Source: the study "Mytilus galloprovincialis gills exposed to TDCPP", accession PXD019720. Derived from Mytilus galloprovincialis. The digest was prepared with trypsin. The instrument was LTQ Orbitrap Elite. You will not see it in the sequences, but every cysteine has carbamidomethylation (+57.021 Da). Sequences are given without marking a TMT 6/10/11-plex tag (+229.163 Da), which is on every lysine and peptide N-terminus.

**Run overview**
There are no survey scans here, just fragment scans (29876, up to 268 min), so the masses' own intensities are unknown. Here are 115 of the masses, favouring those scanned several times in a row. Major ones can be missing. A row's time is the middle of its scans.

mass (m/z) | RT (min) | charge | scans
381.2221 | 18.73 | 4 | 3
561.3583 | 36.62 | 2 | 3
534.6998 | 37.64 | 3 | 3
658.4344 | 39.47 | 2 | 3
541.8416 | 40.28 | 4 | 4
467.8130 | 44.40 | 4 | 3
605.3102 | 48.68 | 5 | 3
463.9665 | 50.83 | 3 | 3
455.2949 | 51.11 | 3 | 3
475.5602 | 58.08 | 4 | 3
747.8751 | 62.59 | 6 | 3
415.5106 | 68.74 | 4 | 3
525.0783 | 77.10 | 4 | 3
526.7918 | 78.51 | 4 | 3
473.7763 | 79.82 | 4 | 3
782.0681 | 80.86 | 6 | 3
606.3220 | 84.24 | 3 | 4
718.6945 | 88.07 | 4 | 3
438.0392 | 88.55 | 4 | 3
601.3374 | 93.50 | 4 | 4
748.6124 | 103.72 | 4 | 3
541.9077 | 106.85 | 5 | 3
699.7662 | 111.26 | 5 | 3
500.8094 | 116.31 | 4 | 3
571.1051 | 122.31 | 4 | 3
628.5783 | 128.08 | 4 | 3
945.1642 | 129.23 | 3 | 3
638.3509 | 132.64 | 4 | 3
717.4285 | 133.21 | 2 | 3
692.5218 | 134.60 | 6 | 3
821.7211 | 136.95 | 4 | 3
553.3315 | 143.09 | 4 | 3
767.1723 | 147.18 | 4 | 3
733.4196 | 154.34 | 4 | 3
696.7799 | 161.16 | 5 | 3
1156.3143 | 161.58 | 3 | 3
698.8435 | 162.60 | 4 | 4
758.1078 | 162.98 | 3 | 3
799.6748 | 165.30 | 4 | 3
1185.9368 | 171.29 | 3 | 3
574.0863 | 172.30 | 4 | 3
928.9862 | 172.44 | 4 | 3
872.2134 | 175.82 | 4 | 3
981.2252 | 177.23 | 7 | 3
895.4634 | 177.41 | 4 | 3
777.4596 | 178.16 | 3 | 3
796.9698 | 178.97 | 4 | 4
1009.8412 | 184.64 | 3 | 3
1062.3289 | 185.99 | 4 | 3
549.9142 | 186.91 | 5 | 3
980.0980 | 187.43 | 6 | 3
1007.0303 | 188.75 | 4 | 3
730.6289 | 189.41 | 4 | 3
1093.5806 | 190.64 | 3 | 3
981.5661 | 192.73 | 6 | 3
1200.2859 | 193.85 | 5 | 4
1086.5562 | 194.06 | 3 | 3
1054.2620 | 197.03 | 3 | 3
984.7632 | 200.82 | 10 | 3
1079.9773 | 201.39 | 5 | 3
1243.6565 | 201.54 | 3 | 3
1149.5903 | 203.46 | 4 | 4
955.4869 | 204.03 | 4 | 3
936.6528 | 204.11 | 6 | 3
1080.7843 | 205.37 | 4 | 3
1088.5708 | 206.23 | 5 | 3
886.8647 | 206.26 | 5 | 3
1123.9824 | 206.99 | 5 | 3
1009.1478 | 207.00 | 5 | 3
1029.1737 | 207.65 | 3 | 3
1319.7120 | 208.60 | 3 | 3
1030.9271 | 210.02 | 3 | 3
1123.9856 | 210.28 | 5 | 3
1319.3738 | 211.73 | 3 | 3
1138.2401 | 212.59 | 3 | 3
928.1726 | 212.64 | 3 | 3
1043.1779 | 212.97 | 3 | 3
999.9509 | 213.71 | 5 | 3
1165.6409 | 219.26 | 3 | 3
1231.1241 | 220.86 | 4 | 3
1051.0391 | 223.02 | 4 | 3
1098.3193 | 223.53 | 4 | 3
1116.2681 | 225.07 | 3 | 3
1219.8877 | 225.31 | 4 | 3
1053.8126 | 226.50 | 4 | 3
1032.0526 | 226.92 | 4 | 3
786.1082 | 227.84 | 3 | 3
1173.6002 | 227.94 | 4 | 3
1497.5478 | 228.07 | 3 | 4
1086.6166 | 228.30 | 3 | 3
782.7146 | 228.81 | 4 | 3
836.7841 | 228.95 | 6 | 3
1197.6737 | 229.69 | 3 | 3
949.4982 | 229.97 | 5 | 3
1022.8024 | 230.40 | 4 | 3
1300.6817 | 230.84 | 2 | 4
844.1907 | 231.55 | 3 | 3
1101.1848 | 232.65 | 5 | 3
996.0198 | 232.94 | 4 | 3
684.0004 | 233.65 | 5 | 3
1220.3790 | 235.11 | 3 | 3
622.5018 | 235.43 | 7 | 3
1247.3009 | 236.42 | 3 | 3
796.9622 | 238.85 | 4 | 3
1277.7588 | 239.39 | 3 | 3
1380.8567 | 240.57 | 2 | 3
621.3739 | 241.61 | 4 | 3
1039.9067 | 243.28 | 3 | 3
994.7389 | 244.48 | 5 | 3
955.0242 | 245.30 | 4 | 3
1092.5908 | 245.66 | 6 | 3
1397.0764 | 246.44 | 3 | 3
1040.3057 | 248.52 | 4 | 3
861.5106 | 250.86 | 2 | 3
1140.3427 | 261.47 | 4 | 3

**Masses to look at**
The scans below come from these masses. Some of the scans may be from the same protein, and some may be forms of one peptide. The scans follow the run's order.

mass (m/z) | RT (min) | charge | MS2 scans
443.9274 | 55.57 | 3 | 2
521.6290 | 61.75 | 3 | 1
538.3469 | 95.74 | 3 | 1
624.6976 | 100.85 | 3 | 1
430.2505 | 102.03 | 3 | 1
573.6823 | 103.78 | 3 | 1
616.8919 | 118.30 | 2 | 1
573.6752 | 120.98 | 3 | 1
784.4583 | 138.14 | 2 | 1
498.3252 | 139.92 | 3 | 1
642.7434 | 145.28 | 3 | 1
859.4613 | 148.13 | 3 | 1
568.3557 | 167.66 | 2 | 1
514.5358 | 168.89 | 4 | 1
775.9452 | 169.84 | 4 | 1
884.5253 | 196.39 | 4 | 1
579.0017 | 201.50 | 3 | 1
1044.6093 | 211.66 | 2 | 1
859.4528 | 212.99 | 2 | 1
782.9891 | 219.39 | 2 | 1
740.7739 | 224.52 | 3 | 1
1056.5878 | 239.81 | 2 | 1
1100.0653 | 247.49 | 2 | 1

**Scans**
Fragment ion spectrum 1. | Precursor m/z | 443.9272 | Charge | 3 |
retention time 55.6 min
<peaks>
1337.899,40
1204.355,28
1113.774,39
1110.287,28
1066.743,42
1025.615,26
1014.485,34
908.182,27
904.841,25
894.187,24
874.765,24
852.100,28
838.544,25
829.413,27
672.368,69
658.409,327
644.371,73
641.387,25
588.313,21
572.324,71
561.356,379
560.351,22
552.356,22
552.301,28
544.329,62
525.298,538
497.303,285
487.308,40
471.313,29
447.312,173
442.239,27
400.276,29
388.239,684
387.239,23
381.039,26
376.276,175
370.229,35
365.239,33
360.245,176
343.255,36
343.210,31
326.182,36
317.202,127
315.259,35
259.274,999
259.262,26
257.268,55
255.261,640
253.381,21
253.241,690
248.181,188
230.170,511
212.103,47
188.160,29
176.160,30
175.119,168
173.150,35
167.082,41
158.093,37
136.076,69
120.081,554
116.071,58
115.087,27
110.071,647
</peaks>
Peptide: SAHFPNAK (near certain, 99%)
Protein: EF-hand domain-containing protein (MGAL_10B044847, A0A8B6BEK1)
Marked peaks:
110.071: H immonium
120.081: F immonium
212.103: int(PN)
230.170: tag ion
317.202: b1
360.245: a2
370.229: b2-H2O
376.276: y1
388.239: b2
442.239: b6^2
447.312: y2
497.303: a3
525.298: b3
544.329: y3-NH3
561.356: y3
641.387: y4-NH3
644.371: a4
658.409: y4
672.368: b4

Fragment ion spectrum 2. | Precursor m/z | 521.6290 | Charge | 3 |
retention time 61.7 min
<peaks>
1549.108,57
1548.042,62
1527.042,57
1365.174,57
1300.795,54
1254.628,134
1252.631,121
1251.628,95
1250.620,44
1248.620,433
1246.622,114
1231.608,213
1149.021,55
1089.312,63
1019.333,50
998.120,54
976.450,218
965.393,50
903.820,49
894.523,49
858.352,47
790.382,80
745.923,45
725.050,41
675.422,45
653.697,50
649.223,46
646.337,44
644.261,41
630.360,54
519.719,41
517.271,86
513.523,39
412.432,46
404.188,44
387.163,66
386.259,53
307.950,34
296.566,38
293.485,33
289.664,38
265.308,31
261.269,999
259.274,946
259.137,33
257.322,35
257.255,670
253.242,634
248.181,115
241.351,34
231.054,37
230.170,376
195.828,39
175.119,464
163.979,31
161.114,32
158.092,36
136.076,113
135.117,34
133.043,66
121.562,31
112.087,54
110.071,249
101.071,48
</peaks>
Peptide: KGECIINDR (very likely, 90%)
Protein: Metalloendopeptidase (MGAL_10B038792, A0A8B6CNH6)
Marked peaks:
112.087: R-NH3 immonium
133.043: C(cam) immonium
158.092: y1-NH3
175.119: y1
230.170: tag ion
259.137: y4^2
387.163: y3-NH3
404.188: y3
517.271: y4
630.360: y5
790.382: y6
976.450: y8

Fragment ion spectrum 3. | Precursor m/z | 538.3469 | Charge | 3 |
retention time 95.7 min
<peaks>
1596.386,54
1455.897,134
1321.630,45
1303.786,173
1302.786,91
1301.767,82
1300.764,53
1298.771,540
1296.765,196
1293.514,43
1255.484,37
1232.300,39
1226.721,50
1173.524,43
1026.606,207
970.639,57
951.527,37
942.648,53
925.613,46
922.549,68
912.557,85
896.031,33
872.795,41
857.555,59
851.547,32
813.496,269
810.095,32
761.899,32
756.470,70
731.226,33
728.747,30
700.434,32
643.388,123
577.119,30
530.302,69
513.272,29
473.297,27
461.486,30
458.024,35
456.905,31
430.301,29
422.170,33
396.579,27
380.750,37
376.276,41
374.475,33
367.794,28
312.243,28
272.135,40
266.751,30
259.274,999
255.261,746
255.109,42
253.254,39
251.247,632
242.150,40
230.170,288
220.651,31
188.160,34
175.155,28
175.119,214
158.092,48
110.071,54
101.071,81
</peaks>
Peptide: KNVGLIQLNR (near certain, 99%)
Protein: Enoyl-CoA hydratase (MGAL_10B090285, A0A8B6H4R2)
Marked peaks:
101.071: Q immonium
158.092: y1-NH3
175.119: y1
230.170: tag ion
272.135: y2-NH3
513.272: y4-NH3
530.302: y4
643.388: y5
756.470: y6
813.496: y7
857.555: b4
912.557: y8
942.648: a5
970.639: b5
1026.606: y9

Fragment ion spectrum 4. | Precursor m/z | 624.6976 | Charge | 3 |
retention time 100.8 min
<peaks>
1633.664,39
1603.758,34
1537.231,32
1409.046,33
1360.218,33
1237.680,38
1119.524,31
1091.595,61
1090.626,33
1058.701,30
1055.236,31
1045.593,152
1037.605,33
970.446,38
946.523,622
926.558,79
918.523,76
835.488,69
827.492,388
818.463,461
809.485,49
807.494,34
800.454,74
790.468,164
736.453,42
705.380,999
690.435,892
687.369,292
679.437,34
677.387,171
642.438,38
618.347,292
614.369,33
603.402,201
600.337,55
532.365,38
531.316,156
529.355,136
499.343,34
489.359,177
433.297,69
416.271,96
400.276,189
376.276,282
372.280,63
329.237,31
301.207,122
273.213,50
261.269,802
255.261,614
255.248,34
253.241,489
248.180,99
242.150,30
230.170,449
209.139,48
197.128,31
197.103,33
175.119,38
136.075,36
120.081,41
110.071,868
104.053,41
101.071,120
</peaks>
Peptide: AVMSSIQVHSNLK (near certain, 99%)
Protein: EF-hand domain-containing protein (MGAL_10B044847, A0A8B6BEK1)
Marked peaks:
101.071: Q immonium
104.053: M immonium
110.071: H immonium
230.170: tag ion
242.150: int(IQ)
273.213: a1
301.207: b1
372.280: a2
376.276: y1
400.276: b2
489.359: y2
531.316: b3
600.337: b4-H2O
603.402: y3
618.347: b4
677.387: a5
687.369: b5-H2O
690.435: y4
705.380: b5
790.468: a6
800.454: b6-H2O
809.485: y5-H2O
818.463: b6
827.492: y5
918.523: a7
926.558: y6
946.523: b7
1045.593: b8

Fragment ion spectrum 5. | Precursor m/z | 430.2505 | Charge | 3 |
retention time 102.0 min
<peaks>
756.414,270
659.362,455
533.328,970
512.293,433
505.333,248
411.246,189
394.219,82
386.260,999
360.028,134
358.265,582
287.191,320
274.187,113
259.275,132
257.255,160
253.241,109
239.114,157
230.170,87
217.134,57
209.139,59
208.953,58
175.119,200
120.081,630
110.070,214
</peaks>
Peptide: GVFPFTHVR (near certain, 99%)
Protein: Proto-oncogene C-crk (MGAL_10B014423, A0A8B6EKI7)
Marked peaks:
110.070: H immonium
120.081: F immonium
175.119: y1
230.170: tag ion
239.114: int(TH)
274.187: y2
287.191: b1
358.265: a2
386.260: b2
394.219: y3-NH3
411.246: y3
505.333: a3
512.293: y4
533.328: b3
659.362: y5
756.414: y6

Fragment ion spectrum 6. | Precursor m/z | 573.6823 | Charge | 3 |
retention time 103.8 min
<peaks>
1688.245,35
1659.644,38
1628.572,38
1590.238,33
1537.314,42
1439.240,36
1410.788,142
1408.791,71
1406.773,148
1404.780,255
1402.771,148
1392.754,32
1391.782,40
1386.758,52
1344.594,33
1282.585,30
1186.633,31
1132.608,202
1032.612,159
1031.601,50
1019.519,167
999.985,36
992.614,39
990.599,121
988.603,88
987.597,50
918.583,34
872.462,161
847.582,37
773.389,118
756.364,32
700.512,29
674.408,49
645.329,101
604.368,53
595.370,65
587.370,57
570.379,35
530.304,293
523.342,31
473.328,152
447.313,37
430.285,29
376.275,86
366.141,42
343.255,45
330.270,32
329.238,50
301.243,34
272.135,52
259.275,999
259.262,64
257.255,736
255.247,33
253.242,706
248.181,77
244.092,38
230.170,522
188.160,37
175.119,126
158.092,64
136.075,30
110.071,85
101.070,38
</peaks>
Peptide: KLFVQDLQNR (near certain, 99%)
Protein: Kinesin-like protein (MGAL_10B045046, A0A8B6GL53)
Marked peaks:
101.070: Q immonium
158.092: y1-NH3
175.119: y1
230.170: tag ion
272.135: y2-NH3
530.304: y4
595.370: b6^2
645.329: y5
700.512: b2
756.364: y6-NH3
773.389: y6
847.582: b3
872.462: y7
1019.519: y8
1132.608: y9

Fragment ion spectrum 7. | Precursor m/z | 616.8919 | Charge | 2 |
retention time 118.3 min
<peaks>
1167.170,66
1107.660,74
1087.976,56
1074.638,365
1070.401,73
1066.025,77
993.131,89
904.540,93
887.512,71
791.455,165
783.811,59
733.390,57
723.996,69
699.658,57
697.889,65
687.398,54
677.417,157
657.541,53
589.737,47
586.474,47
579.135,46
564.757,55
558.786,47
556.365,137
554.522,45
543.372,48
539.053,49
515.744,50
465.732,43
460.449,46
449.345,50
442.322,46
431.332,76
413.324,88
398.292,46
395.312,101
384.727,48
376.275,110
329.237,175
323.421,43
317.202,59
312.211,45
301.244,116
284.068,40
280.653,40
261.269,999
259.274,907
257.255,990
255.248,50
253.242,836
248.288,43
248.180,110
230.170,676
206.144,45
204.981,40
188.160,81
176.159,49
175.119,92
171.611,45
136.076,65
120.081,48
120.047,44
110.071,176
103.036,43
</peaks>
Peptide: no reliable match

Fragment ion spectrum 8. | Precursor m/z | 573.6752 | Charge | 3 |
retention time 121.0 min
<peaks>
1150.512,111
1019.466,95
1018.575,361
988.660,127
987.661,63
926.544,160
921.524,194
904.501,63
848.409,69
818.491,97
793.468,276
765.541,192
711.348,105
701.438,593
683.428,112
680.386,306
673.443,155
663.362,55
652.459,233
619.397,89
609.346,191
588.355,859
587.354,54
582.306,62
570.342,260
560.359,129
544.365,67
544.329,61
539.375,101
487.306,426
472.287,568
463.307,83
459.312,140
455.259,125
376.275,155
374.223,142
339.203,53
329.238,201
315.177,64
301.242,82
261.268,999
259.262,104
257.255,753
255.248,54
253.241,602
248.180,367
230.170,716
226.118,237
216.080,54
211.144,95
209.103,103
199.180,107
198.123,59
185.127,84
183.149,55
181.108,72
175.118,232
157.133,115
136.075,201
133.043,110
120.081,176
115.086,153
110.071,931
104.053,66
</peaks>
Peptide: SGITLPQIAHPLSR (near certain, 99%)
Protein: EF-hand domain-containing protein (MGAL_10B044847, A0A8B6BEK1)
Marked peaks:
110.071: H immonium
157.133: int(IA-CO)
175.118: y1
181.108: int(AH-CO)
183.149: int(LP-CO)
185.127: int(IA)
198.123: int(PQ-CO)
209.103: int(AH)
211.144: int(LP)
226.118: int(PQ)
230.170: tag ion
339.203: int(LPQ)
374.223: b2
455.259: y4-NH3
459.312: a3
472.287: y4
487.306: b3
560.359: a4
570.342: b4-H2O
588.355: b4
609.346: y5
663.362: y6-NH3
673.443: a5
680.386: y6
683.428: b5-H2O
701.438: b5
793.468: y7
904.501: y8-NH3
921.524: y8
926.544: b7
1018.575: y9

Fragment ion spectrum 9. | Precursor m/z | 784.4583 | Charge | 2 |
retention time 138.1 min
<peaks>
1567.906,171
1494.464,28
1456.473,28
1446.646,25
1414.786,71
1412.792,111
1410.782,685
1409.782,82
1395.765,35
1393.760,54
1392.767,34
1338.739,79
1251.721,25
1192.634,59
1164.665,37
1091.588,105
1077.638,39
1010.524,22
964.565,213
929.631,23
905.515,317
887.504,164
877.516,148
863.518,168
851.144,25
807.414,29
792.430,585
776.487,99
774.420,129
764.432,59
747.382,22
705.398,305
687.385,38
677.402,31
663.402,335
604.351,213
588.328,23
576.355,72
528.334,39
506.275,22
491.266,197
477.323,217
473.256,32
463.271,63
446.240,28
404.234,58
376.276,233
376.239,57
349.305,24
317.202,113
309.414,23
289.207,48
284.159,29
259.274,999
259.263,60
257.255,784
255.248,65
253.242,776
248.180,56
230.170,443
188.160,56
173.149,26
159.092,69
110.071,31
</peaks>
Peptide: SSSLTSIWTK (near certain, 99%)
Protein: Uncharacterized protein (MGAL_10B009191, A0A8B6F247)
Marked peaks:
159.092: W immonium
230.170: tag ion
289.207: a1
317.202: b1
376.239: a2
376.276: y1
404.234: b2
463.271: a3
473.256: b3-H2O
477.323: y2
491.266: b3
576.355: a4
604.351: b4
663.402: y3
677.402: a5
687.385: b5-H2O
705.398: b5
764.432: a6
774.420: b6-H2O
776.487: y4
792.430: b6
863.518: y5
877.516: a7
887.504: b7-H2O
905.515: b7
964.565: y6
1091.588: b8
1192.634: b9
1251.721: y9
1567.906: prec

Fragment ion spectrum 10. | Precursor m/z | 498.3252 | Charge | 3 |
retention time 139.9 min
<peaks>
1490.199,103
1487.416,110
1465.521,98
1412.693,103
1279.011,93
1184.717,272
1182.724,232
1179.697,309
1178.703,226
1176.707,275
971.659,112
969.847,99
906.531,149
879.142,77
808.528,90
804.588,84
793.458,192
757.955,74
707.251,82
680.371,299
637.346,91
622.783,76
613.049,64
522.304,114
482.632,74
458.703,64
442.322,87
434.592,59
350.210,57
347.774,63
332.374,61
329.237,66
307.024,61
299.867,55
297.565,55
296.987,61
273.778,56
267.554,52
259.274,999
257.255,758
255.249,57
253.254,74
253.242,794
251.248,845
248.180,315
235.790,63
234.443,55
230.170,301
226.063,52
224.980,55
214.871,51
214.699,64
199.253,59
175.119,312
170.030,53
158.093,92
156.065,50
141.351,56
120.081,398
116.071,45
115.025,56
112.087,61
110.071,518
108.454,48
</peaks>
Peptide: KLLSAFLSR (very likely, 85%)
Protein: EF-hand domain-containing protein (MGAL_10B044847, A0A8B6BEK1)
Marked peaks:
112.087: R-NH3 immonium
120.081: F immonium
158.093: y1-NH3
175.119: y1
230.170: tag ion
522.304: y4
680.371: y6
793.458: y7
906.531: y8
971.659: b5

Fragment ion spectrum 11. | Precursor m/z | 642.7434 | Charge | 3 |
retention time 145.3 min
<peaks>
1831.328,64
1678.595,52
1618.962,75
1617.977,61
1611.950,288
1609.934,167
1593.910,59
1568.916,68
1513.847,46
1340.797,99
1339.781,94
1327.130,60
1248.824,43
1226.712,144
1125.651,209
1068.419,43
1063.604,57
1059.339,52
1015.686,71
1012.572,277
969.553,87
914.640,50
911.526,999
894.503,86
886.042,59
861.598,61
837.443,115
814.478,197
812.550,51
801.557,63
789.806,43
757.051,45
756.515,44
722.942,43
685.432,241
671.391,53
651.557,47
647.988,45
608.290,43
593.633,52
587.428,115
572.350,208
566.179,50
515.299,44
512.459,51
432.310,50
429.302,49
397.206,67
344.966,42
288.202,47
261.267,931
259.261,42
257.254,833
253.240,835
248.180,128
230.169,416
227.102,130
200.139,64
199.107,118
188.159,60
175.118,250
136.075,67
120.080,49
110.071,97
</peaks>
Peptide: KITLTPEIGLNLR (near certain, 99%)
Protein: Major vault protein (MGAL_10B015705, A0A8B6H5L2)
Marked peaks:
175.118: y1
230.169: tag ion
288.202: y2
397.206: int(PEIG)
572.350: y5
587.428: b1
685.432: y6
801.557: b3
814.478: y7
894.503: y8-NH3
911.526: y8
914.640: b4
1012.572: y9
1015.686: b5
1125.651: y10
1226.712: y11
1339.781: y12

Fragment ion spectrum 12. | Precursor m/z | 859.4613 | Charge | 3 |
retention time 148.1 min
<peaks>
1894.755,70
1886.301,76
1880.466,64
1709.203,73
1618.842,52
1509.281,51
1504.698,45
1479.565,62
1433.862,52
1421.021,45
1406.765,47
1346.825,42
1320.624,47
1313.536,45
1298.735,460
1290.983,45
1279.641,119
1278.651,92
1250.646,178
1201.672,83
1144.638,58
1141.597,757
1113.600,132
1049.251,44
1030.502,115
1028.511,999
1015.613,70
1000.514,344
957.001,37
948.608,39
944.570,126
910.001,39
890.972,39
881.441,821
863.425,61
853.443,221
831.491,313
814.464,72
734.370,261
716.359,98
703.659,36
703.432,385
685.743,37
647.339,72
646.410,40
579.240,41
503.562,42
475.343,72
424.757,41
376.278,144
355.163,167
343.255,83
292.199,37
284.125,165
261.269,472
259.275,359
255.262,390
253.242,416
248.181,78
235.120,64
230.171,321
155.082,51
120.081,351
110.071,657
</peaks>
Peptide: IGCSSFFLHPGEALQGGNVK (near certain, 99%)
Protein: Major vault protein (MGAL_10B015705, A0A8B6H5L2)
Marked peaks:
110.071: H immonium
120.081: F immonium
155.082: int(PG)
230.171: tag ion
235.120: int(HP)
284.125: int(PGE)
343.255: b1
355.163: int(PGEA)
376.278: y1
475.343: y2
646.410: y4
647.339: b4
703.432: y5
716.359: b5-H2O
734.370: b5
814.464: y6-NH3
831.491: y6
853.443: a6
863.425: b6-H2O
881.441: b6
944.570: y7
1000.514: a7
1015.613: y8
1028.511: b7
1113.600: a8
1141.597: b8
1201.672: y10
1278.651: b9
1298.735: y11

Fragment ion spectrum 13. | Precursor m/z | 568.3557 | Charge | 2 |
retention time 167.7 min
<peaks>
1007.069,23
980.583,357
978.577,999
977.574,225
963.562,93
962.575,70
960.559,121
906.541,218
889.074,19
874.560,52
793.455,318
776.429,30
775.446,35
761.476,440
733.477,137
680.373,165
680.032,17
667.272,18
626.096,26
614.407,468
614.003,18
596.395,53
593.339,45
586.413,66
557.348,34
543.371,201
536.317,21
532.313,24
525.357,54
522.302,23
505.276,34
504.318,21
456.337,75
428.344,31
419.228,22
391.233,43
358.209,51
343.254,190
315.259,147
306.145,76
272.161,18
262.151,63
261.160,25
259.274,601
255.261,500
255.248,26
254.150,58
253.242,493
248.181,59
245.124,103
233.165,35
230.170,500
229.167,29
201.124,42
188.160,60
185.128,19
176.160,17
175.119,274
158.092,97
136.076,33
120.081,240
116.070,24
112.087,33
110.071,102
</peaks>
Against scan 10, this peptide measures about 357.26 Da lighter. The peaks in common include that scan's y1, y4, y6 and y7. Moved by the same mass: that scan's b5 to 614.407 (b4 here).
Peptide: LLSAFLSR (near certain, 99%)
Protein: EF-hand domain-containing protein (MGAL_10B044847, A0A8B6BEK1)
Marked peaks:
112.087: R-NH3 immonium
120.081: F immonium
158.092: y1-NH3
175.119: y1
230.170: tag ion
245.124: y2-NH3
254.150: int(LSA-H2O)
262.151: y2
272.161: int(LSA)
306.145: int(SAF)
315.259: a1
343.254: b1
358.209: y3-NH3
419.228: int(LSAF)
428.344: a2
456.337: b2
505.276: y4-NH3
522.302: y4
525.357: b3-H2O
543.371: b3
586.413: a4
593.339: y5
596.395: b4-H2O
614.407: b4
680.373: y6
733.477: a5
761.476: b5
775.446: y7-H2O
776.429: y7-NH3
793.455: y7
874.560: b6

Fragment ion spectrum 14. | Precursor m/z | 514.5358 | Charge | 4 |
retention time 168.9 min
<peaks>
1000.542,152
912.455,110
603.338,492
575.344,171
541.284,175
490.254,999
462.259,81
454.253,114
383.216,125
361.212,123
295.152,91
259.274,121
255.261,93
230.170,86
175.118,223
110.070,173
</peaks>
Peptide: MEIISAIREELSAAHR (near certain, 99%)
Protein: Enabled (MGAL_10B029525, A0A8B6FUH7)
Marked peaks:
110.070: H immonium
175.118: y1
230.170: tag ion
295.152: y2-NH3
361.212: b1
383.216: y3
454.253: y4
462.259: a2
490.254: b2
541.284: y5
575.344: a3
603.338: b3
912.455: y8

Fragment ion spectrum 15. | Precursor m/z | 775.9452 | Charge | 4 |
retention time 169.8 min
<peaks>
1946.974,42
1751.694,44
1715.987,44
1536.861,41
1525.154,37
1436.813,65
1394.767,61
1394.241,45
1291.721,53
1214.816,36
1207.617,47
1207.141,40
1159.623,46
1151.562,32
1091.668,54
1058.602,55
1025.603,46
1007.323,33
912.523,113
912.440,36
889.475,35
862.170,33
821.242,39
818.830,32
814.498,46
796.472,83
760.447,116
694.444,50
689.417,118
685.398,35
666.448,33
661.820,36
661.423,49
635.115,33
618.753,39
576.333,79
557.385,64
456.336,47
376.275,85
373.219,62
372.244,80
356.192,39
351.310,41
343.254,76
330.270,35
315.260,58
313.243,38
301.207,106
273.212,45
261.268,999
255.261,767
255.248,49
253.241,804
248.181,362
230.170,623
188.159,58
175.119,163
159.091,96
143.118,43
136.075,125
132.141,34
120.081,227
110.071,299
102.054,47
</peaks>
Peptide: AAFGLANEGFKTACITKLFPTR (near certain, 99%)
Protein: Succinate dehydrogenase (Ubiquinone) flavoprotein subunit (MGAL_10B018239, A0A8B6D2H6)
Marked peaks:
102.054: E immonium
120.081: F immonium
175.119: y1
230.170: tag ion
273.212: a1
301.207: b1
356.192: y3-NH3
372.244: b2
373.219: y3
576.333: b4
661.423: a5
689.417: b5
760.447: b6
1091.668: y7
1207.617: b10
1291.721: y19^2
1536.861: y11

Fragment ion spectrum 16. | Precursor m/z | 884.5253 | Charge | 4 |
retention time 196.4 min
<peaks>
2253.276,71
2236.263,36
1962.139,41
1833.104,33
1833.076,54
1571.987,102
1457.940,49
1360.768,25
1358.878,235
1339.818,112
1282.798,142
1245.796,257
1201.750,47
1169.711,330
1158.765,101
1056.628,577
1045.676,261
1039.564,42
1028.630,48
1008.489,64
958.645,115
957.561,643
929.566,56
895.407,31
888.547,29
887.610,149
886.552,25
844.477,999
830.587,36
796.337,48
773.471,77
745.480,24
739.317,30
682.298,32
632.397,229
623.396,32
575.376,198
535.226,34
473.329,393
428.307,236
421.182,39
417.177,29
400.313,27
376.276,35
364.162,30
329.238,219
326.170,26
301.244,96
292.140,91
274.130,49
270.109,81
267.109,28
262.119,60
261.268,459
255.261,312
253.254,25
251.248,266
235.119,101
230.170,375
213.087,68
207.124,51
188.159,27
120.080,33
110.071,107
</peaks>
Peptide: VVFGPDLVILGPHENFNVLSLSAGKPK (near certain, 99%)
Protein: Major vault protein (MGAL_10B015705, A0A8B6H5L2)
Marked peaks:
110.071: H immonium
120.080: F immonium
207.124: int(PH-CO)
213.087: int(PD)
230.170: tag ion
235.119: int(PH)
262.119: int(NF)
267.109: int(HE)
270.109: int(GPD)
292.140: int(GPH)
301.244: a1
326.170: int(PDL)
329.238: b1
364.162: int(PHE)
376.276: y1
400.313: a2
417.177: int(FGPD)
421.182: int(GPHE)
428.307: b2
473.329: y2
575.376: b3
623.396: y8^2
632.397: b4
739.317: int(PHENFN)
830.587: y3
844.477: b6
887.610: y4
929.566: a7
957.561: b7
958.645: y5
1028.630: a8
1039.564: b17^2
1045.676: y6
1056.628: b8
1158.765: y7
1169.711: b9
1245.796: y8
1282.798: b10
1339.818: b11
1358.878: y9
1457.940: y10
1571.987: y11
1833.104: y13
1962.139: y14
2236.263: y17-NH3
2253.276: y17

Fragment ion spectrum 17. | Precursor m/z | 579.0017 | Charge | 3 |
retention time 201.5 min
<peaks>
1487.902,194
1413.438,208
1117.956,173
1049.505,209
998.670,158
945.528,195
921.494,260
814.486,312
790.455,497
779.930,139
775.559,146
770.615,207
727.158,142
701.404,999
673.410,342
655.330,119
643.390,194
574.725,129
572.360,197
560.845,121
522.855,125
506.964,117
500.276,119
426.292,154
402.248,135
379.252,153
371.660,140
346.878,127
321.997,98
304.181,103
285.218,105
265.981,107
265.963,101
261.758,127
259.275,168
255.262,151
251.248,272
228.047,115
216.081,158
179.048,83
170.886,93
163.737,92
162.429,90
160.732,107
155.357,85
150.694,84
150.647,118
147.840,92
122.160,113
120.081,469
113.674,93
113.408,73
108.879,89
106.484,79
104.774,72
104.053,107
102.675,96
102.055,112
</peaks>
Peptide: LTQELMFQLLNR (very likely, 90%)
Protein: EF-hand domain-containing protein (MGAL_10B044847, A0A8B6BEK1)
Marked peaks:
102.055: E immonium
104.053: M immonium
120.081: F immonium
402.248: y3
426.292: b2-H2O
572.360: b3
643.390: y5
673.410: a4
701.404: b4
790.455: y6
814.486: b5
921.494: y7
945.528: b6

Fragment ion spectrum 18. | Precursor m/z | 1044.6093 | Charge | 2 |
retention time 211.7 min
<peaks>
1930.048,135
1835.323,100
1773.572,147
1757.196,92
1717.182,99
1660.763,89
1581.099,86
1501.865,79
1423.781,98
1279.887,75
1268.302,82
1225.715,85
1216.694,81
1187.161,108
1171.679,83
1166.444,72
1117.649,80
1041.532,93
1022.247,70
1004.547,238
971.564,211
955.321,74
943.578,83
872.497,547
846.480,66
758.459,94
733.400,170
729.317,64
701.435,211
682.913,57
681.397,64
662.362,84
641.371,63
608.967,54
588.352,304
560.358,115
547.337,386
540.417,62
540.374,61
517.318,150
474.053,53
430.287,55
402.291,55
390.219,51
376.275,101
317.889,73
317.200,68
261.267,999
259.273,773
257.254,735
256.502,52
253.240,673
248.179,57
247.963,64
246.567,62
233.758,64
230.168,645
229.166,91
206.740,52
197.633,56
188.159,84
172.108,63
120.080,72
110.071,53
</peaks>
Peptide: SLSALGNVISALADGNK (near certain, 99%)
Protein: Kinesin-like protein (MGAL_10B045046, A0A8B6GL53)
Marked peaks:
230.168: tag ion
317.200: b1
376.275: y1
402.291: a2
430.287: b2
517.318: b3
547.337: y3
560.358: a4
588.352: b4
662.362: y4
701.435: b5
733.400: y5
758.459: b6
846.480: y6
872.497: b7
943.578: a8
971.564: b8
1004.547: y8
1171.679: b10
1216.694: y10

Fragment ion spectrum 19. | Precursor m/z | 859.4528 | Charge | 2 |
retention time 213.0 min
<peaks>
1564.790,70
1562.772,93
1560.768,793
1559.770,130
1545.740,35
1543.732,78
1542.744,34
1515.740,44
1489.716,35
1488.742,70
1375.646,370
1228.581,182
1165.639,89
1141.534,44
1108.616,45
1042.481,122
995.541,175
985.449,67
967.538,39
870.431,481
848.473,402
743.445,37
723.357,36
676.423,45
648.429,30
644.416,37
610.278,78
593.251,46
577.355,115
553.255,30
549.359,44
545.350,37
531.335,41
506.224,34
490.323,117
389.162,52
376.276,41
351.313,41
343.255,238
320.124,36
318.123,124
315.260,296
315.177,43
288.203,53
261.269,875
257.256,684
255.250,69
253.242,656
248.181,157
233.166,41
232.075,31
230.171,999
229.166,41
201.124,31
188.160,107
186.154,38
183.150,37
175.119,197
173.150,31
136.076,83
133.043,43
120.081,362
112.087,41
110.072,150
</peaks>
Peptide: IFSVGDFIGFACR (near certain, 99%)
Protein: Major vault protein (MGAL_10B015705, A0A8B6H5L2)
Marked peaks:
112.087: R-NH3 immonium
120.081: F immonium
133.043: C(cam) immonium
175.119: y1
230.171: tag ion
315.260: a1
318.123: y2-NH3
320.124: int(GDF)
343.255: b1
389.162: y3-NH3
490.323: b2
549.359: a3
553.255: y4
577.355: b3
593.251: y5-NH3
610.278: y5
648.429: a4
676.423: b4
723.357: y6
848.473: b6
870.431: y7
985.449: y8
995.541: b7
1042.481: y9
1108.616: b8
1165.639: b9
1228.581: y11
1375.646: y12

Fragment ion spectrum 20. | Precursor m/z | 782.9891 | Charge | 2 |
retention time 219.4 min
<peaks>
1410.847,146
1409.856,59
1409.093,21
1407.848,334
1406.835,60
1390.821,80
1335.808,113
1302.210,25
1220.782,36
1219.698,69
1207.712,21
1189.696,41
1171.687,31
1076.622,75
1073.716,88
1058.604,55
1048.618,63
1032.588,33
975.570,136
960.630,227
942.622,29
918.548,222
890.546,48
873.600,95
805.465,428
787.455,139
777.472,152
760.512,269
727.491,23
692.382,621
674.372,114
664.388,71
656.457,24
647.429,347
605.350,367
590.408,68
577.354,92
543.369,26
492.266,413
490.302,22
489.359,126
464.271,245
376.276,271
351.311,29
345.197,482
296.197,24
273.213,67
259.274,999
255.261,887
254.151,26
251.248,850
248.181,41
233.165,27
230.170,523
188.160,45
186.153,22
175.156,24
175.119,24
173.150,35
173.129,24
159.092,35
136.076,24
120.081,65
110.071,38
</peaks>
Peptide: DFLSLLGTLK (near certain, 99%)
Protein: EF-hand domain-containing protein (MGAL_10B044847, A0A8B6BEK1)
Marked peaks:
120.081: F immonium
230.170: tag ion
345.197: b1
376.276: y1
464.271: a2
489.359: y2
492.266: b2
577.354: a3
590.408: y3
605.350: b3
647.429: y4
664.388: a4
674.372: b4-H2O
692.382: b4
760.512: y5
777.472: a5
787.455: b5-H2O
805.465: b5
873.600: y6
918.548: b6
942.622: y7-H2O
960.630: y7
975.570: b7
1048.618: a8
1058.604: b8-H2O
1073.716: y8
1076.622: b8
1171.687: b9-H2O
1189.696: b9
1220.782: y9

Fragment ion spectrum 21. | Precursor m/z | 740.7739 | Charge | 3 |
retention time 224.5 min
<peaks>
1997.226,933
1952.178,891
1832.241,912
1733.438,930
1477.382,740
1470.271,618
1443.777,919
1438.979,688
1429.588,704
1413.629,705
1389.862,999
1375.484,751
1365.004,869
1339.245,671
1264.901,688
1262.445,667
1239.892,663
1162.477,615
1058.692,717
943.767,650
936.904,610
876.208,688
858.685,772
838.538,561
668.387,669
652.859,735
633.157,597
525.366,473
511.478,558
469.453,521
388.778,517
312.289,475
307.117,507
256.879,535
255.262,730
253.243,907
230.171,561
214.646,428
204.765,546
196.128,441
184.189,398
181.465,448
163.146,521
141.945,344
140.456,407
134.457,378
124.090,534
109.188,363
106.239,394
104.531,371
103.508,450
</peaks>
Peptide: no reliable match

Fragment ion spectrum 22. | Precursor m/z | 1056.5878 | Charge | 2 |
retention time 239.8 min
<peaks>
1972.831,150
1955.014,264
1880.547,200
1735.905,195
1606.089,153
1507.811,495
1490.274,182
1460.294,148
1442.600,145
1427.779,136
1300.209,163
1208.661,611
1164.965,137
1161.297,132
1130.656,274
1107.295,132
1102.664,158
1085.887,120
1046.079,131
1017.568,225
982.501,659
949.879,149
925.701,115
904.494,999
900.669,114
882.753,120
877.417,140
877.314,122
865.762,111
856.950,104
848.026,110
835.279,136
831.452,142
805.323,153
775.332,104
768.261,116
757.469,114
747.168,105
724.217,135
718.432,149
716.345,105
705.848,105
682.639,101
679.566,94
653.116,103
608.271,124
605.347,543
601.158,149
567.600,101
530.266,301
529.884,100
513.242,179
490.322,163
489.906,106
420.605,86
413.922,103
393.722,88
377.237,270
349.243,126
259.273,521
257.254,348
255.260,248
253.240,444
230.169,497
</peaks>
Peptide: FLDIADLIPQLNPGGSGR (very likely, 90%)
Protein: EF-hand domain-containing protein (MGAL_10B044847, A0A8B6BEK1)
Marked peaks:
230.169: tag ion
349.243: a1
377.237: b1
490.322: b2
513.242: y6-NH3
530.266: y6
605.347: b3
718.432: b4
904.494: b6
982.501: y10
1017.568: b7
1102.664: a8
1130.656: b8
1208.661: y12
1507.811: y15
1735.905: y17

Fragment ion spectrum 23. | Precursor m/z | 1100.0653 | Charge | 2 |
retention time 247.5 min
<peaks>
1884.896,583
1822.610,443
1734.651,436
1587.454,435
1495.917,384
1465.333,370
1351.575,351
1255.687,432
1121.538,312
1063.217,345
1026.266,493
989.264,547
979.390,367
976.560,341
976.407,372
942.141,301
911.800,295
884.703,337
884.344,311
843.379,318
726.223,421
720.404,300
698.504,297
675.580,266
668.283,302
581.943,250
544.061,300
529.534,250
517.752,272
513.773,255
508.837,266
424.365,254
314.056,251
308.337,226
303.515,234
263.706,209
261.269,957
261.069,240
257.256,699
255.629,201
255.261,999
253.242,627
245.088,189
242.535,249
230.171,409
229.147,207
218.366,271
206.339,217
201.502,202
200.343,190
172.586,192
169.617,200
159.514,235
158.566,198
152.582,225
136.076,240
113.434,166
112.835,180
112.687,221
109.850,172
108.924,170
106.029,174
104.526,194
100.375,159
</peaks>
Peptide: no peptide assigned

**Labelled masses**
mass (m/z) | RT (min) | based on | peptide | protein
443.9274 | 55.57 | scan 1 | SAHFPNAK | EF-hand domain-containing protein (A0A8B6BEK1)
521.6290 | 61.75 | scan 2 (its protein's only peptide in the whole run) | KGECIINDR | Metalloendopeptidase (A0A8B6CNH6) (rests on one peptide)
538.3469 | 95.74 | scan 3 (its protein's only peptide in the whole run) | KNVGLIQLNR | Enoyl-CoA hydratase (A0A8B6H4R2) (rests on one peptide)
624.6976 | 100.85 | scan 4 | AVMSSIQVHSNLK | EF-hand domain-containing protein (A0A8B6BEK1)
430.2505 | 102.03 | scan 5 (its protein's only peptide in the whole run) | GVFPFTHVR | Proto-oncogene C-crk (A0A8B6EKI7) (rests on one peptide)
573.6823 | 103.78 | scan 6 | KLFVQDLQNR | Kinesin-like protein (A0A8B6GL53)
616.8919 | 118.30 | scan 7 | no label | -
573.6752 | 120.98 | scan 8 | SGITLPQIAHPLSR | EF-hand domain-containing protein (A0A8B6BEK1)
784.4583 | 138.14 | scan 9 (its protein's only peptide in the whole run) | SSSLTSIWTK | Uncharacterized protein (A0A8B6F247) (rests on one peptide)
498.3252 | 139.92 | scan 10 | KLLSAFLSR | EF-hand domain-containing protein (A0A8B6BEK1)
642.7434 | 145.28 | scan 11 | KITLTPEIGLNLR | Major vault protein (A0A8B6H5L2)
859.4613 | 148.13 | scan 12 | IGCSSFFLHPGEALQGGNVK | Major vault protein (A0A8B6H5L2)
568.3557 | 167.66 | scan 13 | LLSAFLSR | EF-hand domain-containing protein (A0A8B6BEK1)
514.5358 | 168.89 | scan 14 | MEIISAIREELSAAHR | Enabled (A0A8B6FUH7)
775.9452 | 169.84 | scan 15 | AAFGLANEGFKTACITKLFPTR | Succinate dehydrogenase (Ubiquinone) flavoprotein subunit (A0A8B6D2H6)
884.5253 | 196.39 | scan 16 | VVFGPDLVILGPHENFNVLSLSAGKPK | Major vault protein (A0A8B6H5L2)
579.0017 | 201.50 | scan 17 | LTQELMFQLLNR | EF-hand domain-containing protein (A0A8B6BEK1)
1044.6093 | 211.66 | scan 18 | SLSALGNVISALADGNK | Kinesin-like protein (A0A8B6GL53)
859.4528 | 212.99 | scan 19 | IFSVGDFIGFACR | Major vault protein (A0A8B6H5L2)
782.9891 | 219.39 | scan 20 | DFLSLLGTLK | EF-hand domain-containing protein (A0A8B6BEK1)
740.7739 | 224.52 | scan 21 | no label | -
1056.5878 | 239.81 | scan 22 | FLDIADLIPQLNPGGSGR | EF-hand domain-containing protein (A0A8B6BEK1)
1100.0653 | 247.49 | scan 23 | no label | -

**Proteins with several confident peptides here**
- Scans 1, 4, 8, 10, 13, 17, 20 and 22: 8 peptides of EF-hand domain-containing protein (MGAL_10B044847, A0A8B6BEK1). These scans cover residues 19-32, 247-259, 266-283, 431-439, 509-518, 661-672 and 714-721 of its 948 residues.
- Scans 6 and 18: 2 peptides of Kinesin-like protein (MGAL_10B045046, A0A8B6GL53). These scans cover residues 267-283 and 808-817 of its 963 residues.
- Scans 11, 12, 16 and 19: 4 peptides of Major vault protein (MGAL_10B015705, A0A8B6H5L2). These scans cover residues 53-65, 138-157, 320-346 and 400-412 of its 684 residues.